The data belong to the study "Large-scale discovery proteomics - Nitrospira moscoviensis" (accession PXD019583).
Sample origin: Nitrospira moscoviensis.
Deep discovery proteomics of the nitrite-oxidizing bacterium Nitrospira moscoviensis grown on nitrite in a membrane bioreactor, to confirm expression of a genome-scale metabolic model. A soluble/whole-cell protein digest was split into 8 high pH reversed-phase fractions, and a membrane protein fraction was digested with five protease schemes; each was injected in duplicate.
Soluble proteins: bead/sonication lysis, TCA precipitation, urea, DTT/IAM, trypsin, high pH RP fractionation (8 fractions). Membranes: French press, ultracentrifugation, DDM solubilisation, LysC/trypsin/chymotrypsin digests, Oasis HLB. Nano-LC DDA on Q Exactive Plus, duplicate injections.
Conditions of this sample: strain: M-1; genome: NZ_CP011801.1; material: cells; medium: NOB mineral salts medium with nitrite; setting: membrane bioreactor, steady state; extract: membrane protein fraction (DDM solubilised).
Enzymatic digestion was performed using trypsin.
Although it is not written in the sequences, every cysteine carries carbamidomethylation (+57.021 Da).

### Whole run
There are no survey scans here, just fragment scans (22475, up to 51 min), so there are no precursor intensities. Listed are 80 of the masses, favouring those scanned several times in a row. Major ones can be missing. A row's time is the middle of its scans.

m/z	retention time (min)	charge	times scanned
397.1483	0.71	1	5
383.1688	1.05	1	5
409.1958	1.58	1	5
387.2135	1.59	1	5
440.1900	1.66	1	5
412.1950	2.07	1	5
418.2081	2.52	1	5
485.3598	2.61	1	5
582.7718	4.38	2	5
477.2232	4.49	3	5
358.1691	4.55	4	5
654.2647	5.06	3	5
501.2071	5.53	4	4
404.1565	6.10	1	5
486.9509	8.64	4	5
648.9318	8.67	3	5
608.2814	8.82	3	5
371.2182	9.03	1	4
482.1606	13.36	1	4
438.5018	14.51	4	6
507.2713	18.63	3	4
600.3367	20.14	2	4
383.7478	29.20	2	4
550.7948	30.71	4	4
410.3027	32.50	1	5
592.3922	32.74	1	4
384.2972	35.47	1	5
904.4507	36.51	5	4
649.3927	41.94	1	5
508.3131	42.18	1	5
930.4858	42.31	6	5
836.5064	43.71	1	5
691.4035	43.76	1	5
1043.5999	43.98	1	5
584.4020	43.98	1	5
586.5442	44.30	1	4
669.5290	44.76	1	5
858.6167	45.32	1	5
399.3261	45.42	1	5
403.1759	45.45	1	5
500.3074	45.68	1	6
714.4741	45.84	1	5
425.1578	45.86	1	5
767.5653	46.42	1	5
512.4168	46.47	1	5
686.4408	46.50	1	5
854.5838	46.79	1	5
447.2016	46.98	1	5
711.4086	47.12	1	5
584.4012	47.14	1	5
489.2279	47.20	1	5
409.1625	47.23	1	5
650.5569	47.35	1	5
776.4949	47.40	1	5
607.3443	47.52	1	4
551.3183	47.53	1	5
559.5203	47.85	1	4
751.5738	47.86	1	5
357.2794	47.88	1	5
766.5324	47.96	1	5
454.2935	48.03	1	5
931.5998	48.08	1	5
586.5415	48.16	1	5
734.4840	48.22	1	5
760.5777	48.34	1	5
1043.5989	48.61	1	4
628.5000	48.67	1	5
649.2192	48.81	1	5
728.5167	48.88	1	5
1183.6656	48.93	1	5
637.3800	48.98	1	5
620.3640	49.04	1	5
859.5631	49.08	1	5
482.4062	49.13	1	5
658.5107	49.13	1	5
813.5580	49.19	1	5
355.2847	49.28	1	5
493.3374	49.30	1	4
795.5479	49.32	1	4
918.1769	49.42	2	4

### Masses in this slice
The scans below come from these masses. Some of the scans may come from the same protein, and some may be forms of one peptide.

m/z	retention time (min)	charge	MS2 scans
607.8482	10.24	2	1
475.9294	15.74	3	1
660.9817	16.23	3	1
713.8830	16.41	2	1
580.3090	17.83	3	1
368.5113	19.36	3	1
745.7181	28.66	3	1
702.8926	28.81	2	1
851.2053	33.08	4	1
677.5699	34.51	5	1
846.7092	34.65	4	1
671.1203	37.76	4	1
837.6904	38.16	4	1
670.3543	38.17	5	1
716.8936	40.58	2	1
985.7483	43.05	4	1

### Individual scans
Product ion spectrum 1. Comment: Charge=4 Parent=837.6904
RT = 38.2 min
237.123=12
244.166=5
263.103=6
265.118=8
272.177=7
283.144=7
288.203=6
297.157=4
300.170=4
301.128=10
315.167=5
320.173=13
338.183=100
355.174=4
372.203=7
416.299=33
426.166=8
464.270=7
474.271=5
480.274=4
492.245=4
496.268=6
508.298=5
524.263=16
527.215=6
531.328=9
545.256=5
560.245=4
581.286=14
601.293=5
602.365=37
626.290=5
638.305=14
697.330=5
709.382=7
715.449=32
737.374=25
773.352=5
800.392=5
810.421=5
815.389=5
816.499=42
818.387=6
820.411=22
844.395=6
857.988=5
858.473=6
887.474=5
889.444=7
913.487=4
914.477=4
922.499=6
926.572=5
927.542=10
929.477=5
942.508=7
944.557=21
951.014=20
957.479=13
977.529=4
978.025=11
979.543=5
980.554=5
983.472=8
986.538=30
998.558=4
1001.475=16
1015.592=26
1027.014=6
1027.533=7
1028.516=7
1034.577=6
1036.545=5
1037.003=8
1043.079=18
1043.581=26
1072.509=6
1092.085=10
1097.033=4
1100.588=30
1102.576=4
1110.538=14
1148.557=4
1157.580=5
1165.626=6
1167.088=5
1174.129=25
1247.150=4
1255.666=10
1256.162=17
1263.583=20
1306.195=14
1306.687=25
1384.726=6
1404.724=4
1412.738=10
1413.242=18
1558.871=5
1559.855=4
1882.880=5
Labelled peaks:
  416.30 y3
  531.33 y4
  602.37 y5
  715.45 y6
  816.50 y7
  944.56 y8
  1015.59 y9
  508.30 y9^2
  1558.87 y14
  857.99 y15^2
  922.50 y16^2
  951.01 y17^2
  986.54 y18^2
  1043.08 y19^2
  1100.59 y20^2
  1174.13 y21^2
  1255.67 y22^2
  1306.20 y23^2
  1412.74 y26^2
  338.18 b3
  524.26 b4
  581.29 b5
  638.31 b6
  737.37 b7
  1148.56 b10
  1263.58 b11
  1037.00 b19^2
  1110.54 b20^2
  1167.09 b21^2
  464.27 y8-NH3^2
  998.56 y9-NH3
  942.51 y17-NH3^2
  977.53 y18-H2O^2
  978.03 y18-NH3^2
  1034.58 y19-NH3^2
  1092.09 y20-NH3^2
  1165.63 y21-NH3^2
  1247.15 y22-NH3^2
  320.17 b3-H2O
  820.41 b8-H2O
  983.47 b9-H2O
  492.25 b9-H2O^2
  496.27 a4
  709.38 a7
  237.12 internal TY-CO
  263.10 internal FD
  265.12 internal TY
  272.18 internal LW-CO
  300.17 internal LW
  301.13 internal WGG
  315.17 internal GGVT
  426.17 internal YFD
  527.22 internal TYFD
  1043.58 y19^2 iso1
  1256.16 y22^2 iso1
  1306.69 y23^2 iso1
  1413.24 y26^2 iso1
Potential peptides:
1) SHLWGGVTYFDIAGERPGEFIAQTLADRLK (confident)
From: Lipoprotein (NITMOv2_0584, A0A0K2G7W4)

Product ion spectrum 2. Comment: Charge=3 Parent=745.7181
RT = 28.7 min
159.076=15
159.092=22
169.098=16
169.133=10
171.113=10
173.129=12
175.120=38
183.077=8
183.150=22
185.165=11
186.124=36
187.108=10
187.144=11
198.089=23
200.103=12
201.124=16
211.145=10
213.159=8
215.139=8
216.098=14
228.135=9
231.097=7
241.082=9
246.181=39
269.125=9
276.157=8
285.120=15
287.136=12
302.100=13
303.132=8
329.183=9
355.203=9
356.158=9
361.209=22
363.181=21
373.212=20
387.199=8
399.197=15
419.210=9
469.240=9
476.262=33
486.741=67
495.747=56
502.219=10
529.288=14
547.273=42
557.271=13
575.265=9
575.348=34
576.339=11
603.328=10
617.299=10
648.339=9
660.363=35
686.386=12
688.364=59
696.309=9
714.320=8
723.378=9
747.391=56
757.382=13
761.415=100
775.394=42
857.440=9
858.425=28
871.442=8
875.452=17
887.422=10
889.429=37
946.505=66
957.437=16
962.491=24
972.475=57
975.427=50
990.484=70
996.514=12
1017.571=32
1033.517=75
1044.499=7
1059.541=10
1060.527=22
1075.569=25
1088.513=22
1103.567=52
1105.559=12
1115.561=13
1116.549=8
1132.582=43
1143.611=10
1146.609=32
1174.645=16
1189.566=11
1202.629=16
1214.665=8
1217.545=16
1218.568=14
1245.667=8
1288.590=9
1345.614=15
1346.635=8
Labelled peaks:
  246.18 y2
  361.21 y3
  547.27 y5
  660.36 y6
  747.39 y7
  875.45 y8
  1033.52 y10
  1132.58 y11
  1245.67 y12
  387.20 b3
  688.36 b6
  775.39 b7
  889.43 b8
  990.48 b9
  495.75 b9^2
  1103.57 b10
  1202.63 b11
  857.44 y8-H2O
  858.43 y8-NH3
  1115.56 y11-NH3
  557.27 b5-H2O
  757.38 b7-H2O
  972.48 b9-H2O
  486.74 b9-H2O^2
  962.49 a9
  1075.57 a10
  1174.65 a11
  159.08 internal SA
  169.10 internal VS-H2O
  173.13 internal LS-CO
  185.17 internal LV-CO
  187.11 internal VS
  187.14 internal TL-CO
  198.09 internal NT-H2O
  200.10 internal AQ
  201.12 internal LS
  213.16 internal LV
  215.14 internal TL
  216.10 internal NT
  231.10 internal TE
  269.13 internal SAQ-H2O
  285.12 internal SNT-H2O
  287.14 internal SAQ
  302.10 internal ADD
  303.13 internal SNT
  329.18 internal NTL
Potential peptides:
1) RTESTLSNTLVSAQSLADDVK (probable)
From: Putative Cell division protein DivIVA (NITMOv2_0633, A0A0K2G888)

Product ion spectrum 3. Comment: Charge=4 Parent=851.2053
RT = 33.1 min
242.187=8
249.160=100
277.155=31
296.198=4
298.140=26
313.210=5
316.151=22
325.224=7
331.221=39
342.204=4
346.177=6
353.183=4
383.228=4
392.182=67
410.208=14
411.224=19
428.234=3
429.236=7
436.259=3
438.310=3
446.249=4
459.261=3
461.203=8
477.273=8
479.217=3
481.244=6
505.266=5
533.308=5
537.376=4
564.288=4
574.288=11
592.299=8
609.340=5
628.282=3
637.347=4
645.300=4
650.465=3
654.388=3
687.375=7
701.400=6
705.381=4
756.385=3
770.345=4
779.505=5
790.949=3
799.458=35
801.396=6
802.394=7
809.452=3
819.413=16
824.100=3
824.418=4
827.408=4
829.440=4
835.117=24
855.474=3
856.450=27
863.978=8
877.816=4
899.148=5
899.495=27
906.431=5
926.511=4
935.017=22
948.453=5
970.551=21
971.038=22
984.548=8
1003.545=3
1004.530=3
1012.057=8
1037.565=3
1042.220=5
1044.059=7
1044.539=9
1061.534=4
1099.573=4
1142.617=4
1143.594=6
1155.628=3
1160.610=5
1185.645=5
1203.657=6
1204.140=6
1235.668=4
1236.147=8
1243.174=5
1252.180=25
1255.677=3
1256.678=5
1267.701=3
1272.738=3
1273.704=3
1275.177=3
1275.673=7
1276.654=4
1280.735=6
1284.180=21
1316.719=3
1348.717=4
Labelled peaks:
  331.22 y2
  446.25 y3
  819.41 y6
  410.21 y6^2
  948.45 y7
  1061.53 y8
  1160.61 y9
  1273.70 y10
  637.35 y10^2
  701.40 y11^2
  799.46 y13^2
  533.31 y13^3
  863.98 y14^2
  899.50 y15^2
  935.02 y16^2
  1044.06 y18^2
  1143.59 y20^2
  824.10 y22^3
  1284.18 y23^2
  856.45 y23^3
  899.15 y24^3
  1003.55 y27^3
  277.16 b2
  392.18 b3
  505.27 b4
  592.30 b5
  705.38 b6
  1185.65 b11
  313.21 y2-H2O
  428.23 y3-H2O
  801.40 y6-H2O
  802.39 y6-NH3
  1255.68 y10-H2O
  1256.68 y10-NH3
  790.95 y13-NH3^2
  855.47 y14-NH3^2
  926.51 y16-NH3^2
  1012.06 y18-CH4SO^2
  1099.57 y19-NH3^2
  1275.18 y23-H2O^2
  1275.67 y23-NH3^2
  574.29 b5-H2O
  687.38 b6-H2O
  249.16 a2
  477.27 a4
  242.19 internal IK
  298.14 internal AEP
  316.15 internal DLS
  325.22 internal PVK
  342.20 internal LDL
  353.18 internal PPSA
  429.24 internal LDLS
  438.31 internal PVKI
  481.24 internal PPSAQ
  537.38 internal PVKIV
  628.28 internal PPSAQM(ox)
  645.30 internal PFEDR
  650.47 internal PVKIVI
Potential peptides:
1) YLDLSIKPPSAQM(ox)AAAEPVKIVIEPFEDRR picked at isotope +2 (probable)
2) YLDLSIKPPSAQ(deam)M(ox)AAAEPVKIVIEPFEDRR picked at isotope +1 (unlikely)
From: Lipoprotein (NITMOv2_0584, A0A0K2G7W4)

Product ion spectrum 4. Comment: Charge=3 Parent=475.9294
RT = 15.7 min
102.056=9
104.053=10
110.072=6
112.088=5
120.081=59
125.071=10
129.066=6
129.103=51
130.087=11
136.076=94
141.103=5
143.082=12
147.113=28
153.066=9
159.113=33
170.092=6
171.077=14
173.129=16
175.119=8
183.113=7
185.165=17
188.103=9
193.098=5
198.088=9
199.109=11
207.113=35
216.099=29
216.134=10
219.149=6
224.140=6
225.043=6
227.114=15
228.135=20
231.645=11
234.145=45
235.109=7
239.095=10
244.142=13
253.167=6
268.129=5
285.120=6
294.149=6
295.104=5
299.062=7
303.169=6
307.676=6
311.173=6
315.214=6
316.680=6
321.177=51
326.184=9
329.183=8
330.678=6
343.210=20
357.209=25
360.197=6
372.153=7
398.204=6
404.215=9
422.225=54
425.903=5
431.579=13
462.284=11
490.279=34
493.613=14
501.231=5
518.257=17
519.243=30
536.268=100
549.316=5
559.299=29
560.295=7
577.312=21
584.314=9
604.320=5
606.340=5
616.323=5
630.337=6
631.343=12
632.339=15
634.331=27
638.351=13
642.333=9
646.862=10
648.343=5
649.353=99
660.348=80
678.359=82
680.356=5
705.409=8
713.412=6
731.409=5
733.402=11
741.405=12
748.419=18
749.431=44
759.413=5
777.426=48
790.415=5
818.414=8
Labelled peaks:
  147.11 y1
  234.15 y2
  321.18 y3
  422.23 y4
  536.27 y5
  649.35 y6
  748.42 y7
  244.14 b2
  343.21 b3
  490.28 b4
  577.31 b5
  678.36 b6
  777.43 b7
  129.10 y1-H2O
  130.09 y1-NH3
  216.13 y2-H2O
  303.17 y3-H2O
  404.22 y4-H2O
  518.26 y5-H2O
  519.24 y5-NH3
  631.34 y6-H2O
  227.11 b2-NH3
  326.18 b3-NH3
  559.30 b5-H2O
  660.35 b6-H2O
  330.68 b6-H2O^2
  759.41 b7-H2O
  315.21 a3
  462.28 a4
  549.32 a5
  749.43 a7
  188.10 internal NT-CO
  198.09 internal NT-H2O
  207.11 internal FS-CO
  216.10 internal NT
  228.14 internal IN
  235.11 internal FS
  311.17 internal INT-H2O
  329.18 internal INT
  112.09 immonium R-NH3
  120.08 immonium F
Potential peptides:
1) SRVFSTVINTSSK (confident)
From: Lipoprotein (NITMOv2_0584, A0A0K2G7W4)

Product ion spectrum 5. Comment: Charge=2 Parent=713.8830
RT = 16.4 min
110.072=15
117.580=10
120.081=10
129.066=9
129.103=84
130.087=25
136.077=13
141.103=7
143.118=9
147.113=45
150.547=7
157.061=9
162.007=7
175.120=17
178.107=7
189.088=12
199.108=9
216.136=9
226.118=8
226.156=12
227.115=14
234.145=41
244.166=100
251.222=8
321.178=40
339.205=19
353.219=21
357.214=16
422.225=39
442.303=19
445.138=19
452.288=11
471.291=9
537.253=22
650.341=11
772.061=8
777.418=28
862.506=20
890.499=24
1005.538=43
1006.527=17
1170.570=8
Against scan 4, this peptide measures about 0.99 Da heavier. Shared peaks include that scan's y1, y2, y3 and y4. Moved by the same mass: that scan's y5 to 537.25, y6 to 650.34.
Labelled peaks:
  147.11 y1
  234.15 y2
  321.18 y3
  422.23 y4
  537.25 y5
  650.34 y6
  1005.54 b9
  129.10 y1-H2O
  130.09 y1-NH3
  216.14 y2-H2O
  227.12 b2-NH3
  189.09 internal ST
  120.08 immonium F
Potential peptides:
1) SRVFSTVIN(deam)TSSK (confident)
From: Lipoprotein (NITMOv2_0584, A0A0K2G7W4)

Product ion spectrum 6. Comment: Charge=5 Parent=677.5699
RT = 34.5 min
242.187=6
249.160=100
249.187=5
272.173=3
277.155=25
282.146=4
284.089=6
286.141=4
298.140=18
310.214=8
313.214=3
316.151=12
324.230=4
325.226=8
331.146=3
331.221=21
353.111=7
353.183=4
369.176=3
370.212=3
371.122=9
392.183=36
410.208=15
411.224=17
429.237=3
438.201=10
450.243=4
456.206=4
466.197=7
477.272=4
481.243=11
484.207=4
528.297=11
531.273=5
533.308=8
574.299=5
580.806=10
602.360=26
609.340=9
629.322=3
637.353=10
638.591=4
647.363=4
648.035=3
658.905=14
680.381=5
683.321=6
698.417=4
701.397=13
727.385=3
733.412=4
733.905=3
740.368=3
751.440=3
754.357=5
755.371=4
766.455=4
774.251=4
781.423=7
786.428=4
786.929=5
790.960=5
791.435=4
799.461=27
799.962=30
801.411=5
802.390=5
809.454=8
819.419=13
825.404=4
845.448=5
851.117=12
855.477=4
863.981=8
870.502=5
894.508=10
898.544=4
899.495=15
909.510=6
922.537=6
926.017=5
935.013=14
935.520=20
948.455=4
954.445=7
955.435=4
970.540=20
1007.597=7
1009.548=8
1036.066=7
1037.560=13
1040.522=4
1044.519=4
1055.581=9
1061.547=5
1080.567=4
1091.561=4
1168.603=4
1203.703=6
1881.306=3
Labelled peaks:
  331.22 y2
  819.42 y6
  410.21 y6^2
  948.46 y7
  1061.55 y8
  531.27 y8^2
  580.81 y9^2
  637.35 y10^2
  701.40 y11^2
  799.46 y13^2
  533.31 y13^3
  863.98 y14^2
  899.50 y15^2
  935.01 y16^2
  970.54 y17^2
  647.36 y17^3
  1036.07 y18^2
  786.43 y21^3
  851.12 y23^3
  277.16 b2
  392.18 b3
  801.41 y6-H2O
  802.39 y6-NH3
  1044.52 y8-NH3
  855.48 y14-NH3^2
  926.02 y16-H2O^2
  1091.56 y19-NH3^2
  1168.60 b11-NH3
  249.16 a2
  242.19 internal IK
  282.15 internal PPS
  298.14 internal AEP
  316.15 internal DLS
  325.23 internal PVK
  331.15 internal AQM
  353.18 internal PPSA
  369.18 internal AAEP
  429.24 internal LDLS
  481.24 internal PPSAQ
  799.96 y13^2 iso1
  935.52 y16^2 iso1
Potential peptides:
1) YLDLSIKPPSAQMAAAEPVKIVIEPFEDRR (confident)
From: Lipoprotein (NITMOv2_0584, A0A0K2G7W4)

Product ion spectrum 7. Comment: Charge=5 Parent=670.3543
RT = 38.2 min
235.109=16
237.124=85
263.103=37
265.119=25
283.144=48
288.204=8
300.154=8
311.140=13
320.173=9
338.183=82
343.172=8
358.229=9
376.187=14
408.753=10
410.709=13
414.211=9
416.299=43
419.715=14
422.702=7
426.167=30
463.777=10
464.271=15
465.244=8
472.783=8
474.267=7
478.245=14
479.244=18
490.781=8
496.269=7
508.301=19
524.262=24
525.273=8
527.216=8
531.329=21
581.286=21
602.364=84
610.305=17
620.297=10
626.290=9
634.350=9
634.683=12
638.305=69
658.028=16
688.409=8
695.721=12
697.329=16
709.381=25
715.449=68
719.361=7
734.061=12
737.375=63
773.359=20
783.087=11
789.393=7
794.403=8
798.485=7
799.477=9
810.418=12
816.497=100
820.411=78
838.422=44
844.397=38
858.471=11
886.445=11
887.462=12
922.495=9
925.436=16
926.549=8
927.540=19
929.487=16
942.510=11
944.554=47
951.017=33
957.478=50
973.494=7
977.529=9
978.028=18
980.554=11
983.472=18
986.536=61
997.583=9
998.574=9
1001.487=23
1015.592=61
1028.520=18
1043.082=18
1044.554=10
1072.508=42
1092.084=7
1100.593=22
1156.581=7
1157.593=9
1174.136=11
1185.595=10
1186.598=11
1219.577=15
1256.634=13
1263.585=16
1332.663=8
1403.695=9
The same neutral mass as scan 1, at another charge and at about the same time. The peaks in common include that scan's y8, y9, y9^2, y17^2, y18^2, y19^2, y20^2 and y21^2.
Labelled peaks:
  416.30 y3
  531.33 y4
  602.36 y5
  715.45 y6
  358.23 y6^2
  816.50 y7
  408.75 y7^2
  944.55 y8
  472.78 y8^2
  1015.59 y9
  508.30 y9^2
  951.02 y17^2
  634.35 y17^3
  986.54 y18^2
  658.03 y18^3
  1043.08 y19^2
  695.72 y19^3
  1100.59 y20^2
  734.06 y20^3
  1174.14 y21^2
  783.09 y21^3
  338.18 b3
  524.26 b4
  581.29 b5
  638.31 b6
  737.38 b7
  838.42 b8
  419.72 b8^2
  1001.49 b9
  1263.59 b11
  798.49 y7-H2O
  799.48 y7-NH3
  926.55 y8-H2O
  463.78 y8-H2O^2
  464.27 y8-NH3^2
  997.58 y9-H2O
  998.57 y9-NH3
  942.51 y17-NH3^2
  977.53 y18-H2O^2
  978.03 y18-NH3^2
  1092.08 y20-NH3^2
  320.17 b3-H2O
  620.30 b6-H2O
  719.36 b7-H2O
  820.41 b8-H2O
  410.71 b8-H2O^2
  983.47 b9-H2O
  496.27 a4
  709.38 a7
  973.49 a9
  235.11 internal FD-CO
  237.12 internal TY-CO
  263.10 internal FD
  265.12 internal TY
  283.14 internal YF-CO
  300.15 internal DIA
  311.14 internal YF
  343.17 internal GER
  376.19 internal FDI
  414.21 internal AGER
  426.17 internal YFD
  527.22 internal TYFD
  634.68 y17^3 iso1
Potential peptides:
1) SHLWGGVTYFDIAGERPGEFIAQTLADRLK (confident)
From: Lipoprotein (NITMOv2_0584, A0A0K2G7W4)

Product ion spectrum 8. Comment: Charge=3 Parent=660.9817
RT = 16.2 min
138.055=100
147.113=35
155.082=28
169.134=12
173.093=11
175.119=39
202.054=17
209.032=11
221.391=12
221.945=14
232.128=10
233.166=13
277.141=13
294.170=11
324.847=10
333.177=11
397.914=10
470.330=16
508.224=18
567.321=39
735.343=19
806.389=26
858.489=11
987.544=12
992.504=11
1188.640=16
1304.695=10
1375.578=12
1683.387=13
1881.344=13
Labelled peaks: none
Potential peptides: none found

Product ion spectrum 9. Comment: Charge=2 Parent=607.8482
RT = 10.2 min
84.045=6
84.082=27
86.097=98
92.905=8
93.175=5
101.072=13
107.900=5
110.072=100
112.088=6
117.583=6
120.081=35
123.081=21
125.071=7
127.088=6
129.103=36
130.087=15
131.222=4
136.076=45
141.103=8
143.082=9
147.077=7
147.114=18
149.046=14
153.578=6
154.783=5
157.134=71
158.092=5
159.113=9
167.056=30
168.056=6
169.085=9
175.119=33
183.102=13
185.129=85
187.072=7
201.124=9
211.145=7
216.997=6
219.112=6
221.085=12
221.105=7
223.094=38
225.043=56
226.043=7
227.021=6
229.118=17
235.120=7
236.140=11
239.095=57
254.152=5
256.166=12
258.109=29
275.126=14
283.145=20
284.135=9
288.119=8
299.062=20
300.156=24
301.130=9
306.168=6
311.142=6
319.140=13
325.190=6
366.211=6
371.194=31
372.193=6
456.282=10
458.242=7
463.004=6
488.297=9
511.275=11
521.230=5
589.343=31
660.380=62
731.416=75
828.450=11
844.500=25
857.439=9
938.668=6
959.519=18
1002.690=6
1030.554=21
Labelled peaks:
  147.11 y1
  488.30 y4
  731.42 y6
  366.21 y6^2
  844.50 y7
  187.07 b2
  300.16 b3
  371.19 b4
  129.10 y1-H2O
  130.09 y1-NH3
  84.05 immonium E-H2O
  84.08 immonium K-NH3
  86.10 immonium L/I
  112.09 immonium R-NH3
Potential peptides:
1) GELALKDARNK (confident)
From: Keratin, type II cytoskeletal 5 (KRT5, P13647, Homo sapiens) (or a close relative), a common contaminant

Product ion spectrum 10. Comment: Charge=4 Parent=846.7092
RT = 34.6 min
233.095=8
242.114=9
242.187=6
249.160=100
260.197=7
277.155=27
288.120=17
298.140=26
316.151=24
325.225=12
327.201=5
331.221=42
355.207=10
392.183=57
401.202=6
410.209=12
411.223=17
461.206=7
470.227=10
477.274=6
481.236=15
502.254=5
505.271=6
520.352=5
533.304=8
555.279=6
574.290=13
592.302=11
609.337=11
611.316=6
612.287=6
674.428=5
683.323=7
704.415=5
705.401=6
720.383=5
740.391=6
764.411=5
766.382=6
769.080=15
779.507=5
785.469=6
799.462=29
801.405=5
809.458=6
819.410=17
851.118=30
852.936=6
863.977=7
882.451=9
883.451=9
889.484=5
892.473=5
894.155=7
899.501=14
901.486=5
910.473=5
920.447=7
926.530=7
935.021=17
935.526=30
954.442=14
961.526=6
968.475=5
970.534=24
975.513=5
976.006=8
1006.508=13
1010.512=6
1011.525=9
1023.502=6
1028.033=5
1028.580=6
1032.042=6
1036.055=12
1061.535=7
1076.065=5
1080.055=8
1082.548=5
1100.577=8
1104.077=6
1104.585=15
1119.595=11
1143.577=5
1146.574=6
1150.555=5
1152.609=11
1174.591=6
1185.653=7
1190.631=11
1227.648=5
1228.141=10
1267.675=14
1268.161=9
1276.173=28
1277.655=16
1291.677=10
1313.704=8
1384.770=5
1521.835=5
The same neutral mass as scan 6, at another charge and at about the same time. The peaks in common include scan 6's y13^2, y13^3, y14^2, y15^2, y16^2, y17^2, y18^2 and y23^3.
Labelled peaks:
  331.22 y2
  819.41 y6
  410.21 y6^2
  1061.54 y8
  799.46 y13^2
  533.30 y13^3
  863.98 y14^2
  899.50 y15^2
  935.02 y16^2
  970.53 y17^2
  1036.06 y18^2
  1227.65 y22^2
  1276.17 y23^2
  851.12 y23^3
  277.16 b2
  392.18 b3
  505.27 b4
  592.30 b5
  1185.65 b11
  1313.70 b12
  801.41 y6-H2O
  401.20 y6-H2O^2
  1143.58 y9-NH3
  1384.77 y11-NH3
  961.53 y17-H2O^2
  1267.68 y23-NH3^2
  574.29 b5-H2O
  249.16 a2
  477.27 a4
  242.19 internal IK
  298.14 internal AEP
  316.15 internal DLS
  325.23 internal PVK
  935.53 y16^2 iso1
  1228.14 y22^2 iso1
Potential peptides:
1) YLDLSIKPPSAQMAAAEPVKIVIEPFEDRR (confident)
From: Lipoprotein (NITMOv2_0584, A0A0K2G7W4)

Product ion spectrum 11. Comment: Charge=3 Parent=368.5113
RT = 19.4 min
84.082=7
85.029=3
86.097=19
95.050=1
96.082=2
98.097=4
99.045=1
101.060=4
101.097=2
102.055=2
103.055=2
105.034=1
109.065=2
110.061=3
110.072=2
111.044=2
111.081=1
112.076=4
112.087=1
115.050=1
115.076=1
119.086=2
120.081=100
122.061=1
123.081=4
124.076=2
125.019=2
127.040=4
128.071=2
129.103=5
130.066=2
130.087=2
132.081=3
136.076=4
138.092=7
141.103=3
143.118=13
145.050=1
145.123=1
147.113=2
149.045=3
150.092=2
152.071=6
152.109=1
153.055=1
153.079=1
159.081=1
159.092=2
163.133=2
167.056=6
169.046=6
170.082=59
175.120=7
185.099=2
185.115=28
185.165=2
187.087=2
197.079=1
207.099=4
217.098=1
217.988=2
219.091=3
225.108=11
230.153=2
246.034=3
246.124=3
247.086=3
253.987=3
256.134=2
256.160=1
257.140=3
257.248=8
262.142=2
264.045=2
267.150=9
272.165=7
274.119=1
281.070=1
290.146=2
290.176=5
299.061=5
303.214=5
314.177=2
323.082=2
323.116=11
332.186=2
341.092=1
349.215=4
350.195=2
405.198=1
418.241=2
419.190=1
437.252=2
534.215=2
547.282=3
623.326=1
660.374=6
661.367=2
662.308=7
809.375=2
Labelled peaks:
  147.11 y1
  303.21 y2
  152.11 y2^2
  418.24 y3
  547.28 y4
  662.31 y5
  809.38 y6
  405.20 y6^2
  129.10 y1-H2O
  130.09 y1-NH3
  267.15 a2
  84.08 immonium K-NH3
  102.06 immonium E
  112.09 immonium R-NH3
  120.08 immonium F
Potential peptides:
1) FFFDEDRK (confident)
From: Glycine--tRNA ligase beta subunit (glyS, A0A0K2GG37)

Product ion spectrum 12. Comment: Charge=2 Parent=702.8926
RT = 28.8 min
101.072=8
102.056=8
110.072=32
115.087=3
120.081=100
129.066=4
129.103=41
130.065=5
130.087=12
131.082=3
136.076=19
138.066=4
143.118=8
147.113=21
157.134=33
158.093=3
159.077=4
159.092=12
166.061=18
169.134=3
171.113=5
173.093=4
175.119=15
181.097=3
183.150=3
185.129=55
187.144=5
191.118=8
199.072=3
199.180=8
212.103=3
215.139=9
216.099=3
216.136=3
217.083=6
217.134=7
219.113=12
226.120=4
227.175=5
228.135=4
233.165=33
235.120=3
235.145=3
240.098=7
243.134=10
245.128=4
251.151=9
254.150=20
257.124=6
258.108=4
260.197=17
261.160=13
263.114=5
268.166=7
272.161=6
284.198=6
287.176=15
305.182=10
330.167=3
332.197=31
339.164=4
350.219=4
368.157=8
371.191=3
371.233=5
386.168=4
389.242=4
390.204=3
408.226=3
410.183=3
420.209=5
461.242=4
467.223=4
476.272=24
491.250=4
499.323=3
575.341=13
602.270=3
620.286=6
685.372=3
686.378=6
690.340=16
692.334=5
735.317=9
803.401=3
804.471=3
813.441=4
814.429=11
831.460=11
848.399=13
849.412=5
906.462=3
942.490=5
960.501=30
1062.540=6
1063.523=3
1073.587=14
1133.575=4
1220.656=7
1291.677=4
Labelled peaks:
  147.11 y1
  260.20 y2
  389.24 y3
  476.27 y4
  575.34 y5
  831.46 y7
  960.50 y8
  1073.59 y9
  1220.66 y10
  185.13 b2
  332.20 b3
  129.10 y1-H2O
  130.09 y1-NH3
  371.23 y3-H2O
  686.38 y6-NH3
  813.44 y7-H2O
  814.43 y7-NH3
  942.49 y8-H2O
  157.13 a2
  191.12 internal AF-CO
  199.07 internal SE-H2O
  215.14 internal LE-CO
  217.08 internal SE
  219.11 internal AF
  228.14 internal QV
  233.17 internal FL-CO
  240.10 internal EQ-H2O
  243.13 internal LE
  257.12 internal QQ
  258.11 internal EQ
  261.16 internal FL
  330.17 internal SEL
  368.16 internal EQQ-H2O
  371.19 internal LEQ
  386.17 internal EQQ
  390.20 internal FLE
  461.24 internal AFLE
  101.07 immonium Q
  102.06 immonium E
  120.08 immonium F
Potential peptides:
1) IAFLEQQVSELK (confident)
From: Putative Cell division protein DivIVA (NITMOv2_0633, A0A0K2G888)

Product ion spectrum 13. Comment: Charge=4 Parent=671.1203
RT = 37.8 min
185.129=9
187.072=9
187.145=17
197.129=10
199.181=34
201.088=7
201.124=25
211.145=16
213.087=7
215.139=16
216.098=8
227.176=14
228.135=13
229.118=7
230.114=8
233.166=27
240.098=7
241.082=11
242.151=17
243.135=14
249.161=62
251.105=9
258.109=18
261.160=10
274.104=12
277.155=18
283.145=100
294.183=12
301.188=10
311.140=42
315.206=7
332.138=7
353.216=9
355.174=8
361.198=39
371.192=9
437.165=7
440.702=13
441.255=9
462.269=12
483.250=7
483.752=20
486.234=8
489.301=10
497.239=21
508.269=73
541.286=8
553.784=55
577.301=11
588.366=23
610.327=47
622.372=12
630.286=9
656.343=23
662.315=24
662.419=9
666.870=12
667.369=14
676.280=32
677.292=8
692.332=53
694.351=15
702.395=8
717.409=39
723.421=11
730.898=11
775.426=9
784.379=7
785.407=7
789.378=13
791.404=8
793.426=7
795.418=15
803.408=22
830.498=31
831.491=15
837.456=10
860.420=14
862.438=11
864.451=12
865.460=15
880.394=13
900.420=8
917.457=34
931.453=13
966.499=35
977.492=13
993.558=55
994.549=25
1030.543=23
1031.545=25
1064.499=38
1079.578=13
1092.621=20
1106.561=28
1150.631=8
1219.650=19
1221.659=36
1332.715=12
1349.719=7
Labelled peaks:
  489.30 y3
  588.37 y4
  717.41 y5
  830.50 y6
  993.56 y7
  1092.62 y8
  1221.66 y9
  1349.72 y10
  227.18 b2
  1106.56 b10
  553.78 b10^2
  1219.65 b11
  610.33 b11^2
  1332.72 b12
  666.87 b12^2
  730.90 b13^2
  795.42 b14^2
  199.18 a2
  371.19 internal LQE
  486.23 internal REEA
  667.37 b12^2 iso1
Potential peptides:
1) ILGHREEAAELLQEVYLEVWRK (confident)
From: Putative RNA polymerase sigma factor, sigma-24-like protein (NITMOv2_2457, A0A0K2GD37)

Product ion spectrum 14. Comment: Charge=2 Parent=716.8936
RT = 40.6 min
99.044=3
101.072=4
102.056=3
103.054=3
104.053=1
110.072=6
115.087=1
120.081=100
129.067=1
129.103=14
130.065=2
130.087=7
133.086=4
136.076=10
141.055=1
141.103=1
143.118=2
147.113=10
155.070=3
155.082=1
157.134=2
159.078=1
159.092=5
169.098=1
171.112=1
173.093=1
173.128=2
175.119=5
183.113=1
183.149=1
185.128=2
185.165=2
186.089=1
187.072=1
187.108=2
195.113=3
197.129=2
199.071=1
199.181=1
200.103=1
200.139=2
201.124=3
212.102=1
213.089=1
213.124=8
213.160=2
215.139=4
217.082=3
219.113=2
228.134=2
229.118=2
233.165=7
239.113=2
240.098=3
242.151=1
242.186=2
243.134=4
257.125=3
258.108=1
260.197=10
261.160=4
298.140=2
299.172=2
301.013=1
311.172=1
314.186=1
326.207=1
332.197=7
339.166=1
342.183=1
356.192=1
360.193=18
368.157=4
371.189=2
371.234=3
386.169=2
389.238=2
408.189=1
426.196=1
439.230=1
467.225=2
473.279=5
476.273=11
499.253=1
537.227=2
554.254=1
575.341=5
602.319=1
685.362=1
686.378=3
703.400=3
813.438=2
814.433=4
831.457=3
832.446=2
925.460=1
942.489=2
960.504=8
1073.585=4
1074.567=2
Compared with scan 12, this peptide measures about 28.00 Da heavier. The peaks in common include scan 12's y1, y2, y3, y4, y5, y7, y8 and y9. Moved by the same mass: that scan's b2 to 213.12, b3 to 360.19.
Labelled peaks:
  147.11 y1
  260.20 y2
  389.24 y3
  476.27 y4
  575.34 y5
  703.40 y6
  831.46 y7
  960.50 y8
  1073.59 y9
  213.12 b2
  360.19 b3
  473.28 b4
  602.32 b5
  129.10 y1-H2O
  130.09 y1-NH3
  242.19 y2-H2O
  686.38 y6-NH3
  814.43 y7-NH3
  942.49 y8-H2O
  195.11 b2-H2O
  342.18 b3-H2O
  185.13 a2
  332.20 a3
  169.10 internal VS-H2O
  187.11 internal VS
  199.07 internal SE-H2O
  200.14 internal QV-CO
  215.14 internal LE-CO
  217.08 internal SE
  219.11 internal AF
  228.13 internal QV
  233.17 internal FL-CO
  240.10 internal EQ-H2O
  243.13 internal LE
  257.13 internal QQ
  258.11 internal EQ
  261.16 internal FL
  356.19 internal QQV
  368.16 internal EQQ-H2O
  386.17 internal EQQ
  499.25 internal LEQQ
  101.07 immonium Q
  102.06 immonium E
  120.08 immonium F
Potential peptides:
1) (fo)-IAFLEQQVSELK (probable)
From: Putative Cell division protein DivIVA (NITMOv2_0633, A0A0K2G888)

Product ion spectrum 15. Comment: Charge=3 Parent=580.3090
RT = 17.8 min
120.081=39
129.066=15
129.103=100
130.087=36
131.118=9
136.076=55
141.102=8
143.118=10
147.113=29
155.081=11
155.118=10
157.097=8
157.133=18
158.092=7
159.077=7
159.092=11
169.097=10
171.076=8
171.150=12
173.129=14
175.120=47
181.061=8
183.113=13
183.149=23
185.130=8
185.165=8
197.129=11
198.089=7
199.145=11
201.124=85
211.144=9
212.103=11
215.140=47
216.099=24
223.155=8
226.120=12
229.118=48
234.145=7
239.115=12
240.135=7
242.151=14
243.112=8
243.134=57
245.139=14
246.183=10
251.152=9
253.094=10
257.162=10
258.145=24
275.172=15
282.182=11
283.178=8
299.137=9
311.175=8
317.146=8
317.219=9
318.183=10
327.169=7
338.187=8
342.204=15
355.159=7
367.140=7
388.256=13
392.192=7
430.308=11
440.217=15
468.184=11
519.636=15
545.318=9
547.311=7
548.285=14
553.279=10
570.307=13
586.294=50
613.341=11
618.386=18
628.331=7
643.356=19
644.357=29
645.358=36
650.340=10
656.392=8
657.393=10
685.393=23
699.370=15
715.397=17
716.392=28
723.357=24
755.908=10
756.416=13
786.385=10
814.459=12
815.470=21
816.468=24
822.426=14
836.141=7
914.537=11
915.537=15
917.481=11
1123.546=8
Labelled peaks:
  147.11 y1
  275.17 y2
  388.26 y3
  613.34 y10^2
  699.37 y12^2
  755.91 y13^2
  229.12 b2
  342.20 b3
  129.10 y1-H2O
  130.09 y1-NH3
  257.16 y2-H2O
  258.15 y2-NH3
  201.12 a2
  756.42 y13^2 iso1
Potential peptides:
1) VELGDTQRDLSHLQK (probable)
From: Putative Cell division protein DivIVA (NITMOv2_0633, A0A0K2G888)

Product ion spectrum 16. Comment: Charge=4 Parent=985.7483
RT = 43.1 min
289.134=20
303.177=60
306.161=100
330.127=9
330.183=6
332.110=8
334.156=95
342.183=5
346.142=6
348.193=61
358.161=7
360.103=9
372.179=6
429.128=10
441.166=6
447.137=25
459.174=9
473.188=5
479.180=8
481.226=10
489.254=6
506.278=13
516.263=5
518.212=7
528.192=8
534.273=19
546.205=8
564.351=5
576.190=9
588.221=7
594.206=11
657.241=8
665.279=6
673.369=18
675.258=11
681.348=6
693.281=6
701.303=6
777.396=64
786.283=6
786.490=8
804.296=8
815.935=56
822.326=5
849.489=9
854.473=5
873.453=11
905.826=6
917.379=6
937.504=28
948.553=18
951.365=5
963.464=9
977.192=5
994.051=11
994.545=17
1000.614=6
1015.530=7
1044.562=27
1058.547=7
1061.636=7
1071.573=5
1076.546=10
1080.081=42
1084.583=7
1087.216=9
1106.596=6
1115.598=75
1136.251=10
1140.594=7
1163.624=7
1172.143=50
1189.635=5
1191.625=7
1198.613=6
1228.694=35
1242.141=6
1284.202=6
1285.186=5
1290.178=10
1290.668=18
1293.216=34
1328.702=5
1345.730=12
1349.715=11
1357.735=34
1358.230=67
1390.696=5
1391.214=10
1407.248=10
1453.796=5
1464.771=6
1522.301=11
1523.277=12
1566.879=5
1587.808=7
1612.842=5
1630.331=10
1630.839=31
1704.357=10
Labelled peaks:
  303.18 y2
  777.40 y6
  963.46 y8
  1076.55 y9
  1189.64 y10
  1345.73 y11
  673.37 y11^2
  1630.84 y14
  815.94 y14^2
  873.45 y15^2
  937.50 y16^2
  994.05 y17^2
  1044.56 y18^2
  1080.08 y19^2
  1115.60 y20^2
  1172.14 y21^2
  1228.69 y22^2
  1293.22 y23^2
  1357.74 y24^2
  1407.25 y25^2
  1464.77 y26^2
  1522.30 y27^2
  1630.33 y29^2
  1087.22 y29^3
  1136.25 y30^3
  348.19 b3
  534.27 b4
  681.35 b5
  1058.55 y9-H2O
  1328.70 y11-NH3
  1612.84 y14-H2O
  1071.57 y19-NH3^2
  1106.60 y20-H2O^2
  1163.62 y21-NH3^2
  1284.20 y23-H2O^2
  330.18 b3-H2O
  516.26 b4-H2O
  506.28 a4
  306.16 internal FW-CO
  332.11 internal SED
  334.16 internal FW
  358.16 internal VEE
  360.10 internal EDD
  372.18 internal EEL
  447.14 internal SEDD
  459.17 internal EDDV
  473.19 internal DVEE
  479.18 internal FSED
  481.23 internal FWF
  994.55 y17^2 iso1
  1358.23 y24^2 iso1
Potential peptides:
1) TVFWFSEDDVEELLAATLKDGIDRLIADTMIEQR (confident)
From: Lipoprotein (NITMOv2_0584, A0A0K2G7W4)

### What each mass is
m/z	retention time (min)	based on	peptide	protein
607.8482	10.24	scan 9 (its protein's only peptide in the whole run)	GELALKDARNK	KRT5 of Homo sapiens (or a close relative), a contaminant (rests on one peptide)
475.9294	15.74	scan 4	SRVFSTVINTSSK	Lipoprotein (A0A0K2G7W4)
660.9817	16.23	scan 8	unassigned	-
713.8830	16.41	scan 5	SRVFSTVIN(deam)TSSK	Lipoprotein (A0A0K2G7W4)
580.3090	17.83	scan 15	VELGDTQRDLSHLQK	Putative Cell division protein DivIVA (A0A0K2G888)
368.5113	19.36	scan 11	FFFDEDRK	glyS
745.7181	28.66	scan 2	RTESTLSNTLVSAQSLADDVK	Putative Cell division protein DivIVA (A0A0K2G888)
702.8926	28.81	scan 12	IAFLEQQVSELK	Putative Cell division protein DivIVA (A0A0K2G888)
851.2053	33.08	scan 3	YLDLSIKPPSAQM(ox)AAAEPVKIVIEPFEDRR picked at isotope +2	Lipoprotein (A0A0K2G7W4)
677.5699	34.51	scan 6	YLDLSIKPPSAQMAAAEPVKIVIEPFEDRR	Lipoprotein (A0A0K2G7W4)
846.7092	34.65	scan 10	YLDLSIKPPSAQMAAAEPVKIVIEPFEDRR	Lipoprotein (A0A0K2G7W4)
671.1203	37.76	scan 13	ILGHREEAAELLQEVYLEVWRK	Putative RNA polymerase sigma factor, sigma-24-like protein (A0A0K2GD37)
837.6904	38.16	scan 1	SHLWGGVTYFDIAGERPGEFIAQTLADRLK	Lipoprotein (A0A0K2G7W4)
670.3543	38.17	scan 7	SHLWGGVTYFDIAGERPGEFIAQTLADRLK	Lipoprotein (A0A0K2G7W4)
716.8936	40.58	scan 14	(fo)-IAFLEQQVSELK	Putative Cell division protein DivIVA (A0A0K2G888)
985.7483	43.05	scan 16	TVFWFSEDDVEELLAATLKDGIDRLIADTMIEQR	Lipoprotein (A0A0K2G7W4)

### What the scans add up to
- Scans 1, 3, 4, 5, 6, 7, 10 and 16: 4 peptides of Lipoprotein (NITMOv2_0584, A0A0K2G7W4). These scans cover residues 29-58, 68-97, 136-148 and 173-206 of its 212 residues.
- Scans 2, 12, 14 and 15: 3 peptides of Putative Cell division protein DivIVA (NITMOv2_0633, A0A0K2G888). These scans cover residues 54-86 and 113-127 of its 174 residues.